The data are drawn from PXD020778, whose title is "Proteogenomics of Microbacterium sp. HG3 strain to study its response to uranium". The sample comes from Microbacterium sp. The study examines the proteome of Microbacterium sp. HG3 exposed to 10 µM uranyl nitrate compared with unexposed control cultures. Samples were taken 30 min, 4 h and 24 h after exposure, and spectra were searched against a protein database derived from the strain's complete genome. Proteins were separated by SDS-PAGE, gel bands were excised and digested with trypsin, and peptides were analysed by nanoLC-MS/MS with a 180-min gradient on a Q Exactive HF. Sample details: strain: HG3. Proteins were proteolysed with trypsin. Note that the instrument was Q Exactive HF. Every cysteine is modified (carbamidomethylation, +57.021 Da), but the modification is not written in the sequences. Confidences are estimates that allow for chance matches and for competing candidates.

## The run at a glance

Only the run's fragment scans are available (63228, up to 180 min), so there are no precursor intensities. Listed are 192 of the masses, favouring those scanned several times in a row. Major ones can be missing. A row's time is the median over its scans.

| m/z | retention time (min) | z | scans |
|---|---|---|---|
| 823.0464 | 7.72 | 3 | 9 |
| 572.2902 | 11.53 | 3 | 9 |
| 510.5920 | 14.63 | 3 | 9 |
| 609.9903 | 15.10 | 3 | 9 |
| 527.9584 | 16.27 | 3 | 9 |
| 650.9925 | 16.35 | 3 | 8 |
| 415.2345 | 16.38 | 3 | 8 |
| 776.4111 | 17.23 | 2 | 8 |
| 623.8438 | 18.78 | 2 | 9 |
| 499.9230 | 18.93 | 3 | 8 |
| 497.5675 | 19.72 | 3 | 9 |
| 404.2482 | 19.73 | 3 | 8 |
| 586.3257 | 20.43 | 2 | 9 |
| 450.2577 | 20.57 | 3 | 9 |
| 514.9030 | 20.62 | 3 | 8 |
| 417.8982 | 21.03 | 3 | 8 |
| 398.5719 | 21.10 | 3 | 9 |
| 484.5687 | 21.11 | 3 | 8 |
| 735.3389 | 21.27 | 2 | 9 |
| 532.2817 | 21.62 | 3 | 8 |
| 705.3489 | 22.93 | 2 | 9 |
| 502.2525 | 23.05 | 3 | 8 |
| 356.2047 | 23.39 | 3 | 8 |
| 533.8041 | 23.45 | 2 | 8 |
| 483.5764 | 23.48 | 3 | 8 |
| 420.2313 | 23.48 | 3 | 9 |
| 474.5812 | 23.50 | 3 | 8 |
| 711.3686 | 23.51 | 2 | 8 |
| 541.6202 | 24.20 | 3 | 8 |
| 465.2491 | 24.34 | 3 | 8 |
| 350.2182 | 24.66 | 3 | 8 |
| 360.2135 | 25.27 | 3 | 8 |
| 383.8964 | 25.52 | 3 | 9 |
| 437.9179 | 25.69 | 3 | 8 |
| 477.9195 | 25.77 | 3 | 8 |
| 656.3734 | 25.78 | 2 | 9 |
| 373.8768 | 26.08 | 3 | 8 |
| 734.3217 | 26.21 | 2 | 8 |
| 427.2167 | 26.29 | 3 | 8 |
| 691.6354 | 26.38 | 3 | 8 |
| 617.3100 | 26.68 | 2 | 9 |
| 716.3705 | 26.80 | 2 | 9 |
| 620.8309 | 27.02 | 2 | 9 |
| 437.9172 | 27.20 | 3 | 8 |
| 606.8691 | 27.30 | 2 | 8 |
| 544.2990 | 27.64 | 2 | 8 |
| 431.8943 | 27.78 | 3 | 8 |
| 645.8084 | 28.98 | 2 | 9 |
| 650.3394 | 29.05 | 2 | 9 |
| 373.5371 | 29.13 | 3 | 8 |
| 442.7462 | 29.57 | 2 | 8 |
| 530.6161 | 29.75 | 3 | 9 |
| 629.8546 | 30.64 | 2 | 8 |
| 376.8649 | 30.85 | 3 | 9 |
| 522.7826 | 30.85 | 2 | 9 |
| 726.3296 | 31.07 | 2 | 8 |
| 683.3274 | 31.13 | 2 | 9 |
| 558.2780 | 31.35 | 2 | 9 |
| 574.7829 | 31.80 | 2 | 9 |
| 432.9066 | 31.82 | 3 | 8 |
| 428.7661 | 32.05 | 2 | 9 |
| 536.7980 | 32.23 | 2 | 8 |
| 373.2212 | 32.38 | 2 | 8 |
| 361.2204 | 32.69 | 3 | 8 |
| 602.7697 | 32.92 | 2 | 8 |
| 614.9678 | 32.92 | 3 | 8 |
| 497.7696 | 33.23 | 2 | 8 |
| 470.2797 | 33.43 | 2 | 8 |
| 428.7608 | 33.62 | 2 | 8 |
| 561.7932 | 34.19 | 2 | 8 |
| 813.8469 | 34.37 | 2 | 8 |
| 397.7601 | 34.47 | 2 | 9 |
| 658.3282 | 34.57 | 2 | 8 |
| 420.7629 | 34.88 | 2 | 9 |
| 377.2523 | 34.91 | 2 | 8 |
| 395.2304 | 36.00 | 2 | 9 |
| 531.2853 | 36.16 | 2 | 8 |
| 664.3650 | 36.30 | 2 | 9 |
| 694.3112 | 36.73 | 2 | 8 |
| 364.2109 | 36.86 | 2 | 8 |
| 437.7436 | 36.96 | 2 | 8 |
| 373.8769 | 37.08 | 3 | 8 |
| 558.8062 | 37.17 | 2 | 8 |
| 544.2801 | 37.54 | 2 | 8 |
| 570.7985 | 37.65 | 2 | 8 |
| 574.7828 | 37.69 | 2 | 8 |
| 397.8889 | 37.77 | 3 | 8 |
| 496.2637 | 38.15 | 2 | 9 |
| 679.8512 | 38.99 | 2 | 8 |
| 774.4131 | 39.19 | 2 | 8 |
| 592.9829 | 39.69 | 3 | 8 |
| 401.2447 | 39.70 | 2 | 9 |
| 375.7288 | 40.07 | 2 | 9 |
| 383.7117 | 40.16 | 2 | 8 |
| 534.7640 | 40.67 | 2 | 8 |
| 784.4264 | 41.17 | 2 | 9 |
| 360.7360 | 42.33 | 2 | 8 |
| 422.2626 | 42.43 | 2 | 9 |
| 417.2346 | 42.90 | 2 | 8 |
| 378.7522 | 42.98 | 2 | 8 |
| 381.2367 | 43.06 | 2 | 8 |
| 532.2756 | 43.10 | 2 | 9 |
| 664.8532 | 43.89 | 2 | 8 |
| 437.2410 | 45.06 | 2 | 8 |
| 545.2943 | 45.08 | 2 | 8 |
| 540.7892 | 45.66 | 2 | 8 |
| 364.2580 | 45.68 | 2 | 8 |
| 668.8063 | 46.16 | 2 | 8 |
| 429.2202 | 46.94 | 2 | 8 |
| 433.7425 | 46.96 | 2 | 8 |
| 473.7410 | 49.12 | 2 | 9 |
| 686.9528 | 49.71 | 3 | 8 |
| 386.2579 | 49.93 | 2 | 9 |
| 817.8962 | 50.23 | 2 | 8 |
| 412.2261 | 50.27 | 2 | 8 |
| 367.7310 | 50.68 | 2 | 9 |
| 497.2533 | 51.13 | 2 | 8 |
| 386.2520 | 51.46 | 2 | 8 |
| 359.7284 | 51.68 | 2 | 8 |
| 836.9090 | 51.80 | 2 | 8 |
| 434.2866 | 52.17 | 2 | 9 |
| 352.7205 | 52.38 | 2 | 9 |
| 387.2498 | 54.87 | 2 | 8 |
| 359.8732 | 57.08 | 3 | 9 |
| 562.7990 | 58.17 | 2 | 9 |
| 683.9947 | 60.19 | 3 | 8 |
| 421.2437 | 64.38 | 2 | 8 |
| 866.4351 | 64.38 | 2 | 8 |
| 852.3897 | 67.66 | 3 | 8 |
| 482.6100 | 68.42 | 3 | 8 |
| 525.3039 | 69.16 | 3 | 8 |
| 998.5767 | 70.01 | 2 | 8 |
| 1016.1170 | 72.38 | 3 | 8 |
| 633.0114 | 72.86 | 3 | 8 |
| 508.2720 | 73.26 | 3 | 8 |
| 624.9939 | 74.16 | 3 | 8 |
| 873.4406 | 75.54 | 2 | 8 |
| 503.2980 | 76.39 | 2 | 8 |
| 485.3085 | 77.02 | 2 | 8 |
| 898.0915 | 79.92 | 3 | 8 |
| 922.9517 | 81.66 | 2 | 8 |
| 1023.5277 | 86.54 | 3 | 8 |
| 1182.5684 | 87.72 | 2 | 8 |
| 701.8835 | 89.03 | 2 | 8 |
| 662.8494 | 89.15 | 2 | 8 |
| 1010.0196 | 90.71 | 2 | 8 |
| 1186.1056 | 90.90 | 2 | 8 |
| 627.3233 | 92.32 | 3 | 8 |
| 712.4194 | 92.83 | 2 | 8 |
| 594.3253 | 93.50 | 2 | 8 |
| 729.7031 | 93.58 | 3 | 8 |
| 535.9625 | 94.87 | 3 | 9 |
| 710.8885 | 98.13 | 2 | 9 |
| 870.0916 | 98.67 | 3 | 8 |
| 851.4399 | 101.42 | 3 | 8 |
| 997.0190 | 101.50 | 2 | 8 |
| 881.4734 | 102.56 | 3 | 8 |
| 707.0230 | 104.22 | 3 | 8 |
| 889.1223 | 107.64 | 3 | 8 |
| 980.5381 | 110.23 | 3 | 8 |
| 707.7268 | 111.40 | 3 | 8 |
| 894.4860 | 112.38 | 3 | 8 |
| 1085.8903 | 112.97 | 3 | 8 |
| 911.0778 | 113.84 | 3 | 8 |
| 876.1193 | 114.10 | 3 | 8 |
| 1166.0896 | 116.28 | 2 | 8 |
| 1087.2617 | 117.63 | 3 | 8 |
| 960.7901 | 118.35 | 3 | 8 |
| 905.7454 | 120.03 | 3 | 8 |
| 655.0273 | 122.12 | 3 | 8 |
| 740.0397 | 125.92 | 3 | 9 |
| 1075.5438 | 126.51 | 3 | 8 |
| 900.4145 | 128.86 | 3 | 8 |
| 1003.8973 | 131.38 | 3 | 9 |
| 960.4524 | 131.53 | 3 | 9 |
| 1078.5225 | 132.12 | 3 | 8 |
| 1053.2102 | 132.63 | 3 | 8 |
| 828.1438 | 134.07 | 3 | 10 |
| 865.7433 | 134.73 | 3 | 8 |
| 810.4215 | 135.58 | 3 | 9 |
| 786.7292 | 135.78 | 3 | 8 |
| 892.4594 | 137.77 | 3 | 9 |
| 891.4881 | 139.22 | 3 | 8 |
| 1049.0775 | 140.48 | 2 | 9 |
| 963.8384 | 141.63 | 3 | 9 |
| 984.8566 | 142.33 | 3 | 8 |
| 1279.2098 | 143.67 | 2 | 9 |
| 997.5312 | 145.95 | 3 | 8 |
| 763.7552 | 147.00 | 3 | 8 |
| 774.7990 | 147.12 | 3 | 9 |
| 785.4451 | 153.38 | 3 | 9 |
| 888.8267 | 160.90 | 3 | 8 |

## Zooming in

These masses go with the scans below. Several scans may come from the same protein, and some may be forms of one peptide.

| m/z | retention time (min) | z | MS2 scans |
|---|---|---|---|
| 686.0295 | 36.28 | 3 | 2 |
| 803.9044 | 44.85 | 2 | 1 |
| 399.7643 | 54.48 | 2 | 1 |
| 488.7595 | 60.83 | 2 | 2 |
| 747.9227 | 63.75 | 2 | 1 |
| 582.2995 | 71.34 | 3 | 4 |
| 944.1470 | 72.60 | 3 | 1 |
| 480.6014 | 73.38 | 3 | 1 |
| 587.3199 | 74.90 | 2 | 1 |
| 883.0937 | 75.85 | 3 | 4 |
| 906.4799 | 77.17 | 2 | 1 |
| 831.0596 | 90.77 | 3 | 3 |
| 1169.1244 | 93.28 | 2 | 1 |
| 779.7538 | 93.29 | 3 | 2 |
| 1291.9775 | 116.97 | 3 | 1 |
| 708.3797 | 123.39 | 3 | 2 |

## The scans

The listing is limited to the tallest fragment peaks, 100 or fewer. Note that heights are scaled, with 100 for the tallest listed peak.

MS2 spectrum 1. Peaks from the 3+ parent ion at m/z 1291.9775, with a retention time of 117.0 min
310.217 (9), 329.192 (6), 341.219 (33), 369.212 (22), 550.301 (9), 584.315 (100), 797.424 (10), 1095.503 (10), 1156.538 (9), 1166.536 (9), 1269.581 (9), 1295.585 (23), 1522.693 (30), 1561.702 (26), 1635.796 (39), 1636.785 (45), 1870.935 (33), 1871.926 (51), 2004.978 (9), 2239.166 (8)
Peak identities: 310.22 int PLV, 329.19 y3, 341.22 int LNI, 369.21 int IPTG, 550.30 b5, 584.32 y6, 797.42 y8, 1095.50 b10, 1156.54 y11, 1166.54 b11, 1295.59 b12, 1522.69 b14, 1561.70 y14, 1635.80 b15, 1636.79 b30-H2O++, 1870.94 y17, 1871.93 y17 isotope, 2239.17 y21
Leading candidate: HLEGISDDDIAELNIPTGIPLVYELDEN[Deamidated]NVPTGPGR 0.75 / HLEGISDDDIAELNIPTGIPLVYELDENN[Deamidated]VPTGPGR 0.10
The peaks do not settle the modification site.
Protein: Phosphoglyceromutase (NMQ05_13720, A0ACD4B3T7, Microbacterium maritypicum)

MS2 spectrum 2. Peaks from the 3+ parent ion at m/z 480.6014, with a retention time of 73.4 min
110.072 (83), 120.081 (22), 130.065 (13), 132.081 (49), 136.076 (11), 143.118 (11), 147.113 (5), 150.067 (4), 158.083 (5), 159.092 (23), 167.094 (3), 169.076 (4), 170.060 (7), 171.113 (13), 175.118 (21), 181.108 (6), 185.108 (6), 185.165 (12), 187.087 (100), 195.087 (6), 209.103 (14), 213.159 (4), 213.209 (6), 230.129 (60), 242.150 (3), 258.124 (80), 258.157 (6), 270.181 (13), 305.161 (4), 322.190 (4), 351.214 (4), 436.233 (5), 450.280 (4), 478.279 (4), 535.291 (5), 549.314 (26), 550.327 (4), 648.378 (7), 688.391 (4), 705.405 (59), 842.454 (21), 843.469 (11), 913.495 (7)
Peak identities: 110.07 imm. H, 120.08 imm. F, 143.12 int GL-CO, 159.09 imm. W, 167.09 int HG-CO, 171.11 int GL, 175.12 y1, 181.11 int AH-CO, 195.09 int HG, 209.10 int AH, 230.13 a2, 242.15 int GLA, 258.12 b2, 270.18 int VGL, 305.16 y2-NH3, 322.19 y2, 549.31 y5, 648.38 y6, 688.39 y7-NH3, 705.41 y7, 842.45 y8, 913.50 y9
Leading candidate: AWVGLAHGVGGLFR 0.99
Protein: DNA translocase FtsK (PWF71_09565, A0AAJ5SEI1, Microbacterium maritypicum)

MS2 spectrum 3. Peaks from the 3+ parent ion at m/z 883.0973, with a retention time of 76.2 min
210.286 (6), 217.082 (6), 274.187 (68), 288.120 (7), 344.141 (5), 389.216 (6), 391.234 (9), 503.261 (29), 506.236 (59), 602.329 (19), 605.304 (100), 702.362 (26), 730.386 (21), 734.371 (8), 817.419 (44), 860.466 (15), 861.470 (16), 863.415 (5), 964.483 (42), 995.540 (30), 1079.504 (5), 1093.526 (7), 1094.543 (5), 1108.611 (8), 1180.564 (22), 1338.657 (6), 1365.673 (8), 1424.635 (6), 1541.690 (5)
Peak identities: 217.08 int ES, 274.19 y2, 389.22 y3, 391.23 int VPPP, 503.26 y4, 506.24 b4, 602.33 y5, 605.30 b5, 702.36 b6, 730.39 y6, 734.37 b13++, 817.42 y7, 964.48 y8, 995.54 b9, 1093.53 y9, 1108.61 b10, 1180.56 y10, 1338.66 b12, 1424.64 y12
Leading candidate: RSFDVPPPVLDDESEFSQVNDVR 0.99
Protein: Phosphoglyceromutase (NMQ05_13720, A0ACD4B3T7, Microbacterium maritypicum)

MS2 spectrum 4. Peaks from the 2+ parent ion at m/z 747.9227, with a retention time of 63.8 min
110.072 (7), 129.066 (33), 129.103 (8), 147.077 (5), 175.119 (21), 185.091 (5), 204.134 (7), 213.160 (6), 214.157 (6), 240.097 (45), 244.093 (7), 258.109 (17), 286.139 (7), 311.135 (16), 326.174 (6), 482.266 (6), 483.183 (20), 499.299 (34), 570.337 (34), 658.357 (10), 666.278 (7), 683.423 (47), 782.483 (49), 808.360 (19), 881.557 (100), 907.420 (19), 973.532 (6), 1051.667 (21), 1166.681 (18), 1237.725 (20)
Peak identities: 175.12 y1, 213.16 int IV, 240.10 b2-H2O, 244.09 int ADG, 258.11 b2, 286.14 int DGI, 311.14 b3-H2O, 482.27 y4-NH3, 483.18 b5-H2O, 499.30 y4, 570.34 y5, 683.42 y6, 782.48 y7, 881.56 y8, 1051.67 y10, 1166.68 y11, 1237.73 y12
Leading candidate: EQADGIVVLAPQVR 0.90

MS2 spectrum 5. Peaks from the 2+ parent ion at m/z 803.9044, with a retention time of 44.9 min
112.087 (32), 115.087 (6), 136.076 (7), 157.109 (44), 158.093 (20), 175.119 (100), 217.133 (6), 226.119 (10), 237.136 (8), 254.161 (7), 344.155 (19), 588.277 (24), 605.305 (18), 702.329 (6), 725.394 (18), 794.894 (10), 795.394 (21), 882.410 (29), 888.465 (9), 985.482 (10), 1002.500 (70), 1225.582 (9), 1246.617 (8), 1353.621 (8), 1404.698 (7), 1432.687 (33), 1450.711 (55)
Peak identities: 112.09 imm. R-NH3, 136.08 imm. Y, 157.11 y1-H2O, 158.09 y1-NH3, 175.12 y1, 226.12 int PQ, 237.14 b2-NH3, 254.16 b2, 344.16 y3-NH3, 588.28 y5-NH3, 605.31 y5, 702.33 y6-NH3, 725.39 b6, 794.89 precursor-H2O++, 795.39 precursor-NH3++, 882.41 y7, 888.47 b7, 985.48 b8-NH3, 1002.50 b8, 1225.58 y10, 1246.62 b10, 1404.70 a12, 1432.69 b12, 1450.71 y12
Leading candidate: RPQTLEYNPFGER 0.99

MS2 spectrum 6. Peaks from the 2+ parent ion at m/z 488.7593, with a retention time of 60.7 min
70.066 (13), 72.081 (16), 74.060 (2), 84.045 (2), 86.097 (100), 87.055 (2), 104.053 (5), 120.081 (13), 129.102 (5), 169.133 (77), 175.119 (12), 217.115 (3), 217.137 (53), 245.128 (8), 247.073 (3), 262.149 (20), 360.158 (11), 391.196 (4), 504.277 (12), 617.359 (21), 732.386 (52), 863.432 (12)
Peak identities: 84.05 imm. E-H2O, 86.10 imm. L/I, 104.05 imm. M, 175.12 y1, 217.14 a2, 245.13 b2, 247.07 int MD, 262.15 y2, 360.16 b3, 391.20 y3, 504.28 y4, 617.36 y5, 732.39 y6, 863.43 y7
Leading candidate: LMDLLESR 0.99
Protein: DNA translocase FtsK (PWF71_09565, A0AAJ5SEI1, Microbacterium maritypicum)

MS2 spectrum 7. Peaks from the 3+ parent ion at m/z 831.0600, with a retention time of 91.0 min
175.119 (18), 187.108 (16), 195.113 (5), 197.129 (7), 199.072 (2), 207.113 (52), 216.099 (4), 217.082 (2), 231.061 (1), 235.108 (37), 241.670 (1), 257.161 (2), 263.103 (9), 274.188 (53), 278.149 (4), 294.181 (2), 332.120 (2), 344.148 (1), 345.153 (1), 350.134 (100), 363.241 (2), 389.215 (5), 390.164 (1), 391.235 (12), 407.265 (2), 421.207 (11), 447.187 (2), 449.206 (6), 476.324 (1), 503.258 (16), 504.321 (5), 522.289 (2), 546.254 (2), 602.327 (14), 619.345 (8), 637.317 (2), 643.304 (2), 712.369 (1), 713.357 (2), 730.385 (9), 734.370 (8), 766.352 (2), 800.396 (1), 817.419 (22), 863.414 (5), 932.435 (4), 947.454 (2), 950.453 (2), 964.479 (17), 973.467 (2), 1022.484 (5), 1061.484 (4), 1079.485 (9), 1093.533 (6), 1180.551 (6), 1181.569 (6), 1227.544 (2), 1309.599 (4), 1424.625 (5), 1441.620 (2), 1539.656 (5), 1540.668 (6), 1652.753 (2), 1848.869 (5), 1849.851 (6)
Compared with scan 3, this peptide measures about 156.11 Da lighter. Recurring here: scan 3's y4, y5, y6, y7, y8, y9, y10 and y12. Shifted by that mass: scan 3's b4 to 350.13 (b3 here), b6 to 546.25 (b5 here).
Peak identities: 175.12 y1, 195.11 y3++, 197.13 int VP, 199.07 int ES-H2O, 207.11 a2, 216.10 int SQ, 217.08 int ES, 231.06 int DD, 235.11 b2, 257.16 y2-NH3, 263.10 int FD, 274.19 y2, 294.18 int VPP, 332.12 b3-H2O, 344.15 int LDD, 350.13 b3, 389.22 y3, 391.24 int VPPP, 407.27 int PPVL, 421.21 a4, 449.21 b4, 503.26 y4, 504.32 int PPPVL, 522.29 int PPVLD, 546.25 b5, 602.33 y5, 619.35 int PPPVLD, 637.32 int PPVLDD, 643.30 b6, 712.37 y6-H2O, 713.36 y6-NH3, 730.39 y6, 800.40 y7-NH3, 817.42 y7, 947.45 y8-NH3, 964.48 y8, 973.47 y17++, 1093.53 y9, 1180.55 y10, 1309.60 y11, 1424.63 y12, 1539.66 y13, 1540.67 y13 isotope, 1652.75 y14, 1848.87 y16
Leading candidate: SFDVPPPVLDDESEFSQVNDVR 0.99
Protein: Phosphoglyceromutase (NMQ05_13720, A0ACD4B3T7, Microbacterium maritypicum)

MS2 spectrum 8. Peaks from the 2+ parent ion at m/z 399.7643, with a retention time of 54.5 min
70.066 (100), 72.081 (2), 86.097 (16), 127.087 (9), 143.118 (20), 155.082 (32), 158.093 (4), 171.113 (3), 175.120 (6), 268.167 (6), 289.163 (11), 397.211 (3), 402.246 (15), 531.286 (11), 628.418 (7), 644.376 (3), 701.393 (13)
Peak identities: 72.08 imm. V, 86.10 imm. L/I, 158.09 y1-NH3, 175.12 y1, 289.16 y2, 402.25 y3
Leading candidate: LAVLLNR 0.90
Protein: NRDE family protein (NMQ05_16665, A0ACD4B5Q3, Microbacterium maritypicum)

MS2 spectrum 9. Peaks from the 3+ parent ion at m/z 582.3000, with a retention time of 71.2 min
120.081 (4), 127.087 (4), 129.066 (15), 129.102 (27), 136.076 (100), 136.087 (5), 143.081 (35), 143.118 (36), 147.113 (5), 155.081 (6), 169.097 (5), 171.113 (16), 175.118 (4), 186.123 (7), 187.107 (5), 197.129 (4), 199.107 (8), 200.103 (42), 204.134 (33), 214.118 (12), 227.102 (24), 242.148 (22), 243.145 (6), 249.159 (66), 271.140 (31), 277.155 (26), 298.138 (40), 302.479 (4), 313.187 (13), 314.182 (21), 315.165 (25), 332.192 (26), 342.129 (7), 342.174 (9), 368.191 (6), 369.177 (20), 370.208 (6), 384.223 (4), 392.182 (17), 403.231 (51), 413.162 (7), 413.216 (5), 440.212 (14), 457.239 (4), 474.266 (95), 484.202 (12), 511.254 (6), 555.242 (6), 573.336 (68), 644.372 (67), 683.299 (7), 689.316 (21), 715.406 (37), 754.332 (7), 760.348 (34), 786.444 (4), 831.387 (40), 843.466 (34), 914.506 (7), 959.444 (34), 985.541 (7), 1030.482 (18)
Peak identities: 129.07 int AG, 129.10 y1-H2O, 136.08 imm. Y, 143.08 int AA, 143.12 int AV-CO, 147.11 y1, 171.11 int AV, 186.12 y2-H2O, 187.11 y2-NH3, 199.11 int PE-CO, 200.10 int AQ, 204.13 y2, 214.12 int AAA, 227.10 int PE, 242.15 int AAV, 249.16 a2, 271.14 int AAQ, 277.16 b2, 298.14 int PEA, 313.19 int AAAV, 314.18 y3-H2O, 315.17 y3-NH3, 332.19 y3, 342.13 int DPE, 369.18 int PEAA, 370.21 int VAAQ, 392.18 b3, 403.23 y4, 440.21 int PEAAA, 457.24 y5-NH3, 474.27 y5, 511.25 int PEAAAA, 573.34 y6, 644.37 y7, 689.32 b6, 715.41 y8, 760.35 b7, 786.44 y9, 831.39 b8, 843.47 y10, 914.51 y11, 959.44 b10, 985.54 y12, 1030.48 b11
Leading candidate: YLDPEAAAAGAAAVAAQGK 0.99
Protein: Phosphoglyceromutase (NMQ05_13720, A0ACD4B3T7, Microbacterium maritypicum)

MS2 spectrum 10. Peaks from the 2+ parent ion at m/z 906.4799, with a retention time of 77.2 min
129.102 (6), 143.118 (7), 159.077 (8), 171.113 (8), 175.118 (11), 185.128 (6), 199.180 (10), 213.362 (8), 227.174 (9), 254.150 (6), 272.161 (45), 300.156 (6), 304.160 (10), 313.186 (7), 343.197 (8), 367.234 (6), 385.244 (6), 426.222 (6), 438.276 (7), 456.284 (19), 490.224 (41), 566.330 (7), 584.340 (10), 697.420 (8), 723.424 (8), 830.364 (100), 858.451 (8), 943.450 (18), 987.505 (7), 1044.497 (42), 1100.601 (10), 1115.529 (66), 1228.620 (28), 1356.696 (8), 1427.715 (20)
Peak identities: 159.08 b2, 175.12 y1, 185.13 int AL, 199.18 int LL-CO, 227.17 int LL, 254.15 b3-H2O, 272.16 b3, 304.16 y2, 313.19 int LAQ, 367.23 b4-H2O, 385.24 b4, 438.28 b5-H2O, 456.28 b5, 490.22 y4, 566.33 b6-H2O, 584.34 b6, 697.42 b7, 830.36 y7, 943.45 y8, 1044.50 y9, 1115.53 y10, 1228.62 y11, 1427.72 y13
Leading candidate: SALLAQIATIPQDGEER 0.99

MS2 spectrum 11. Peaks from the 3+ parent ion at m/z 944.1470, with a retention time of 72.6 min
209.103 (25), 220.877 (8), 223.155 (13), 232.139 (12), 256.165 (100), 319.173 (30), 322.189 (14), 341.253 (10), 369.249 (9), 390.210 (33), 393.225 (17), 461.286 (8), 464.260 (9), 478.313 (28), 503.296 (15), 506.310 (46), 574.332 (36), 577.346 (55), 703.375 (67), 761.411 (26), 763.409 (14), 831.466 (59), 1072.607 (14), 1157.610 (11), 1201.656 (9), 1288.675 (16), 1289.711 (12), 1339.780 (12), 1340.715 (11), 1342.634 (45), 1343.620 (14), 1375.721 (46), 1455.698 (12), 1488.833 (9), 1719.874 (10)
Peak identities: 209.10 int HA, 232.14 y2, 256.17 b3, 319.17 y3, 322.19 int ALH, 341.25 a4, 369.25 b4, 390.21 y4, 393.23 int AALH, 464.26 y9-NH3++, 478.31 a5, 503.30 y5, 506.31 b5, 574.33 y6, 577.35 b6, 703.38 y7, 763.41 b8, 831.47 y8, 1072.61 y10, 1201.66 y11, 1288.68 y12, 1342.63 b13, 1375.72 y13, 1455.70 b14
Leading candidate: IAALHAGESYVDDISSEQLKEAIASGR 0.99

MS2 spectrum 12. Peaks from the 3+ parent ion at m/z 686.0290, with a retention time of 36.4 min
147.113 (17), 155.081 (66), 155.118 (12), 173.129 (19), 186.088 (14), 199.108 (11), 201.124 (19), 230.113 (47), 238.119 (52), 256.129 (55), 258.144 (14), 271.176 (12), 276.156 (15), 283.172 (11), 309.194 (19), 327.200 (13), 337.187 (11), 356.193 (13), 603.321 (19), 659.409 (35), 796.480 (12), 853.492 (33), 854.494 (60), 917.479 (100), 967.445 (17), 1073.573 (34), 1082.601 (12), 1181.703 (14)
Peak identities: 147.11 y1, 155.08 b2, 173.13 int TV-CO, 199.11 int PT, 201.12 int TV, 230.11 int TQ, 238.12 b3-H2O, 256.13 b3, 258.14 y2-H2O, 276.16 y2, 337.19 b4-H2O, 659.41 y6, 796.48 y7, 853.49 y8
Leading candidate: GPTVTQYEVEVGHGVKVEK 0.90
Protein: DNA translocase FtsK (PWF71_09565, A0AAJ5SEI1, Microbacterium maritypicum)
Looks chimeric with: AGGLGVSQVAQATGR [z=2] - 186.09 b3, 356.19 b5, 603.32 y6, 917.48 y9, 1073.57 y11

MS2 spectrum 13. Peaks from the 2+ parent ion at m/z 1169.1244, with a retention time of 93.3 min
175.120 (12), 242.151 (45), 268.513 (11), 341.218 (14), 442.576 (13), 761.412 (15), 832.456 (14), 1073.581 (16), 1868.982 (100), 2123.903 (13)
Peak identities: 175.12 y1, 242.15 b3, 341.22 b4, 761.41 y7, 832.46 y8, 1073.58 y10, 1868.98 y18
Leading candidate: AGLVQPGEGINEVQLATELGVSR 0.90
Protein: GntR family transcriptional regulator (F6W70_11030, A0AAD3ZXJ8, Microbacterium maritypicum)

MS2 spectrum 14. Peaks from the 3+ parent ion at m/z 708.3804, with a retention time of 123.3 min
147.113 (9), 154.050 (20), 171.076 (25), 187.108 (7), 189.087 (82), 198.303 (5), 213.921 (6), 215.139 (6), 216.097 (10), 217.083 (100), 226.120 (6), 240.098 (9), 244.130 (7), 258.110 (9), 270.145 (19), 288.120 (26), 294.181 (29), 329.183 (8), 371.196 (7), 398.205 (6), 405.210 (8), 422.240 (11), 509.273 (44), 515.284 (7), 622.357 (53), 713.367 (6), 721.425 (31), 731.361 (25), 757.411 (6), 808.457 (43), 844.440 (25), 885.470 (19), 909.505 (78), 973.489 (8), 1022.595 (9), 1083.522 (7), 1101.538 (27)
Peak identities: 147.11 y1, 187.11 int SV, 189.09 a2, 215.14 int IT, 216.10 int SQ, 217.08 b2, 240.10 int EQ-H2O, 244.13 int DK, 258.11 int EQ, 288.12 b3, 294.18 y2, 329.18 int LSQ, 371.20 int IEQ, 405.21 y3-NH3, 422.24 y3, 509.27 y4, 622.36 y5, 721.43 y6, 731.36 b7, 808.46 y7, 844.44 b8, 909.51 y8, 973.49 b9, 1022.60 y9, 1083.52 b10-H2O, 1101.54 b10
Leading candidate: SEATDKVIEQITSVLSQFK 0.99
Protein: DNA translocase FtsK (PWF71_09565, A0AAJ5SEI1, Microbacterium maritypicum)

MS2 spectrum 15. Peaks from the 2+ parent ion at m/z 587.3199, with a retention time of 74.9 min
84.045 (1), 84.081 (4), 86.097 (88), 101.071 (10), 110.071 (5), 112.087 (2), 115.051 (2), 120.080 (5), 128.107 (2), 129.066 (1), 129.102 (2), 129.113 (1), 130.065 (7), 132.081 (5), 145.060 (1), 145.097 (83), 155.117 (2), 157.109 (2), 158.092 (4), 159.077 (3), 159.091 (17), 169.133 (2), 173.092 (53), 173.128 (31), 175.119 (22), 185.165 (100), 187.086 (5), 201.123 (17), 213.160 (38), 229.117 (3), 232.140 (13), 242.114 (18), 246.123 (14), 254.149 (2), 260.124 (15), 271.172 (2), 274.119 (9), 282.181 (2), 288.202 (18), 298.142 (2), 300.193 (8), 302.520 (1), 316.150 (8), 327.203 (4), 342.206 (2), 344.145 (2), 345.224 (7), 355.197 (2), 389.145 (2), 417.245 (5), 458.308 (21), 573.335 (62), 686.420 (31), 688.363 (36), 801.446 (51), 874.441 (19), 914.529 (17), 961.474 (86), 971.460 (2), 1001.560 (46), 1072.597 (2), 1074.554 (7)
Peak identities: 84.05 imm. E-H2O, 86.10 imm. L/I, 112.09 imm. R-NH3, 129.11 imm. R, 157.11 y1-H2O, 158.09 y1-NH3, 159.09 imm. W, 173.13 int LS-CO, 175.12 y1, 185.17 a2, 201.12 int LS, 213.16 b2, 229.12 int VE, 246.12 int SW-CO, 274.12 int SW, 282.18 b3-H2O, 288.20 y2, 300.19 b3, 389.15 int SWD, 417.25 y3, 573.34 y5, 688.36 y6, 874.44 y7, 961.47 y8, 1074.55 y9
Leading candidate: VLSWDGVELR 0.99
Protein: NRDE family protein (NMQ05_16665, A0ACD4B5Q3, Microbacterium maritypicum)

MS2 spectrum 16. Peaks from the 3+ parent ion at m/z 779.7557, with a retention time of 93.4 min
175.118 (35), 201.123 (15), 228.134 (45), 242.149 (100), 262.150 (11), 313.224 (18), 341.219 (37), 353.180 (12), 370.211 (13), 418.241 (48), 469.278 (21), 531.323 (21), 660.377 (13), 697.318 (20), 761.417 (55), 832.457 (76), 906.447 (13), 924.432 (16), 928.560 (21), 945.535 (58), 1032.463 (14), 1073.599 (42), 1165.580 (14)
Same neutral mass as scan 13, in a different charge state and at about the same time. Shared peaks include that scan's b3, b4, y1, y7, y8 and y10.
Peak identities: 175.12 y1, 228.13 int VQ, 242.15 b3, 262.15 y2, 313.22 a4, 341.22 b4, 418.24 y4, 469.28 b5, 531.32 y5, 660.38 y6, 761.42 y7, 832.46 y8, 945.54 y9, 1073.60 y10, 1165.58 b12
Leading candidate: AGLVQPGEGINEVQLATELGVSR 0.99
Protein: GntR family transcriptional regulator (F6W70_11030, A0AAD3ZXJ8, Microbacterium maritypicum)

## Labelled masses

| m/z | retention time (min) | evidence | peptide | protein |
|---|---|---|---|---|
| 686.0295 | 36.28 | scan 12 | GPTVTQYEVEVGHGVKVEK | DNA translocase FtsK (A0AAJ5SEI1) |
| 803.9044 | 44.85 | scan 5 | RPQTLEYNPFGER | - |
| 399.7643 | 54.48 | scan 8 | LAVLLNR | NRDE family protein (A0ACD4B5Q3) |
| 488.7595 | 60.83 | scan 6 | LMDLLESR | DNA translocase FtsK (A0AAJ5SEI1) |
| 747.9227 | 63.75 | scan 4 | EQADGIVVLAPQVR | - |
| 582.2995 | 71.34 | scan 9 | YLDPEAAAAGAAAVAAQGK | Phosphoglyceromutase (A0ACD4B3T7) |
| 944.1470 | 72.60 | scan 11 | IAALHAGESYVDDISSEQLKEAIASGR | - |
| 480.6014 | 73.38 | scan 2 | AWVGLAHGVGGLFR | DNA translocase FtsK (A0AAJ5SEI1) |
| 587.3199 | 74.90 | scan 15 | VLSWDGVELR | NRDE family protein (A0ACD4B5Q3) |
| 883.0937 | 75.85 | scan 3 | RSFDVPPPVLDDESEFSQVNDVR | Phosphoglyceromutase (A0ACD4B3T7) |
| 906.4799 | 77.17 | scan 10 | SALLAQIATIPQDGEER | - |
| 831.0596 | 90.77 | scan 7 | SFDVPPPVLDDESEFSQVNDVR | Phosphoglyceromutase (A0ACD4B3T7) |
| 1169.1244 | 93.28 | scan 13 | AGLVQPGEGINEVQLATELGVSR | GntR family transcriptional regulator (A0AAD3ZXJ8) |
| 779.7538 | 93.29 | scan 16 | AGLVQPGEGINEVQLATELGVSR | GntR family transcriptional regulator (A0AAD3ZXJ8) |
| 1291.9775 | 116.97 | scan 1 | HLEGISDDDIAELNIPTGIPLVYELDEN[Deamidated]NVPTGPGR (site uncertain) | Phosphoglyceromutase (A0ACD4B3T7) |
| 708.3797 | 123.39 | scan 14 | SEATDKVIEQITSVLSQFK | DNA translocase FtsK (A0AAJ5SEI1) |

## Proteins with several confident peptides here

- Scans 1, 3, 7 and 9: 4 peptides of Phosphoglyceromutase (NMQ05_13720, A0ACD4B3T7, Microbacterium maritypicum). These scans cover residues 118-140 and 194-248 of its 249 residues.
- Scans 2, 6, 12 and 14: 4 peptides of DNA translocase FtsK (PWF71_09565, A0AAJ5SEI1, Microbacterium maritypicum). These scans cover residues 53-66, 391-409, 420-438 and 821-828 of its 911 residues.
- Scans 8 and 15: 2 peptides of NRDE family protein (NMQ05_16665, A0ACD4B5Q3, Microbacterium maritypicum). These scans cover residues 64-70 and 118-127 of its 233 residues.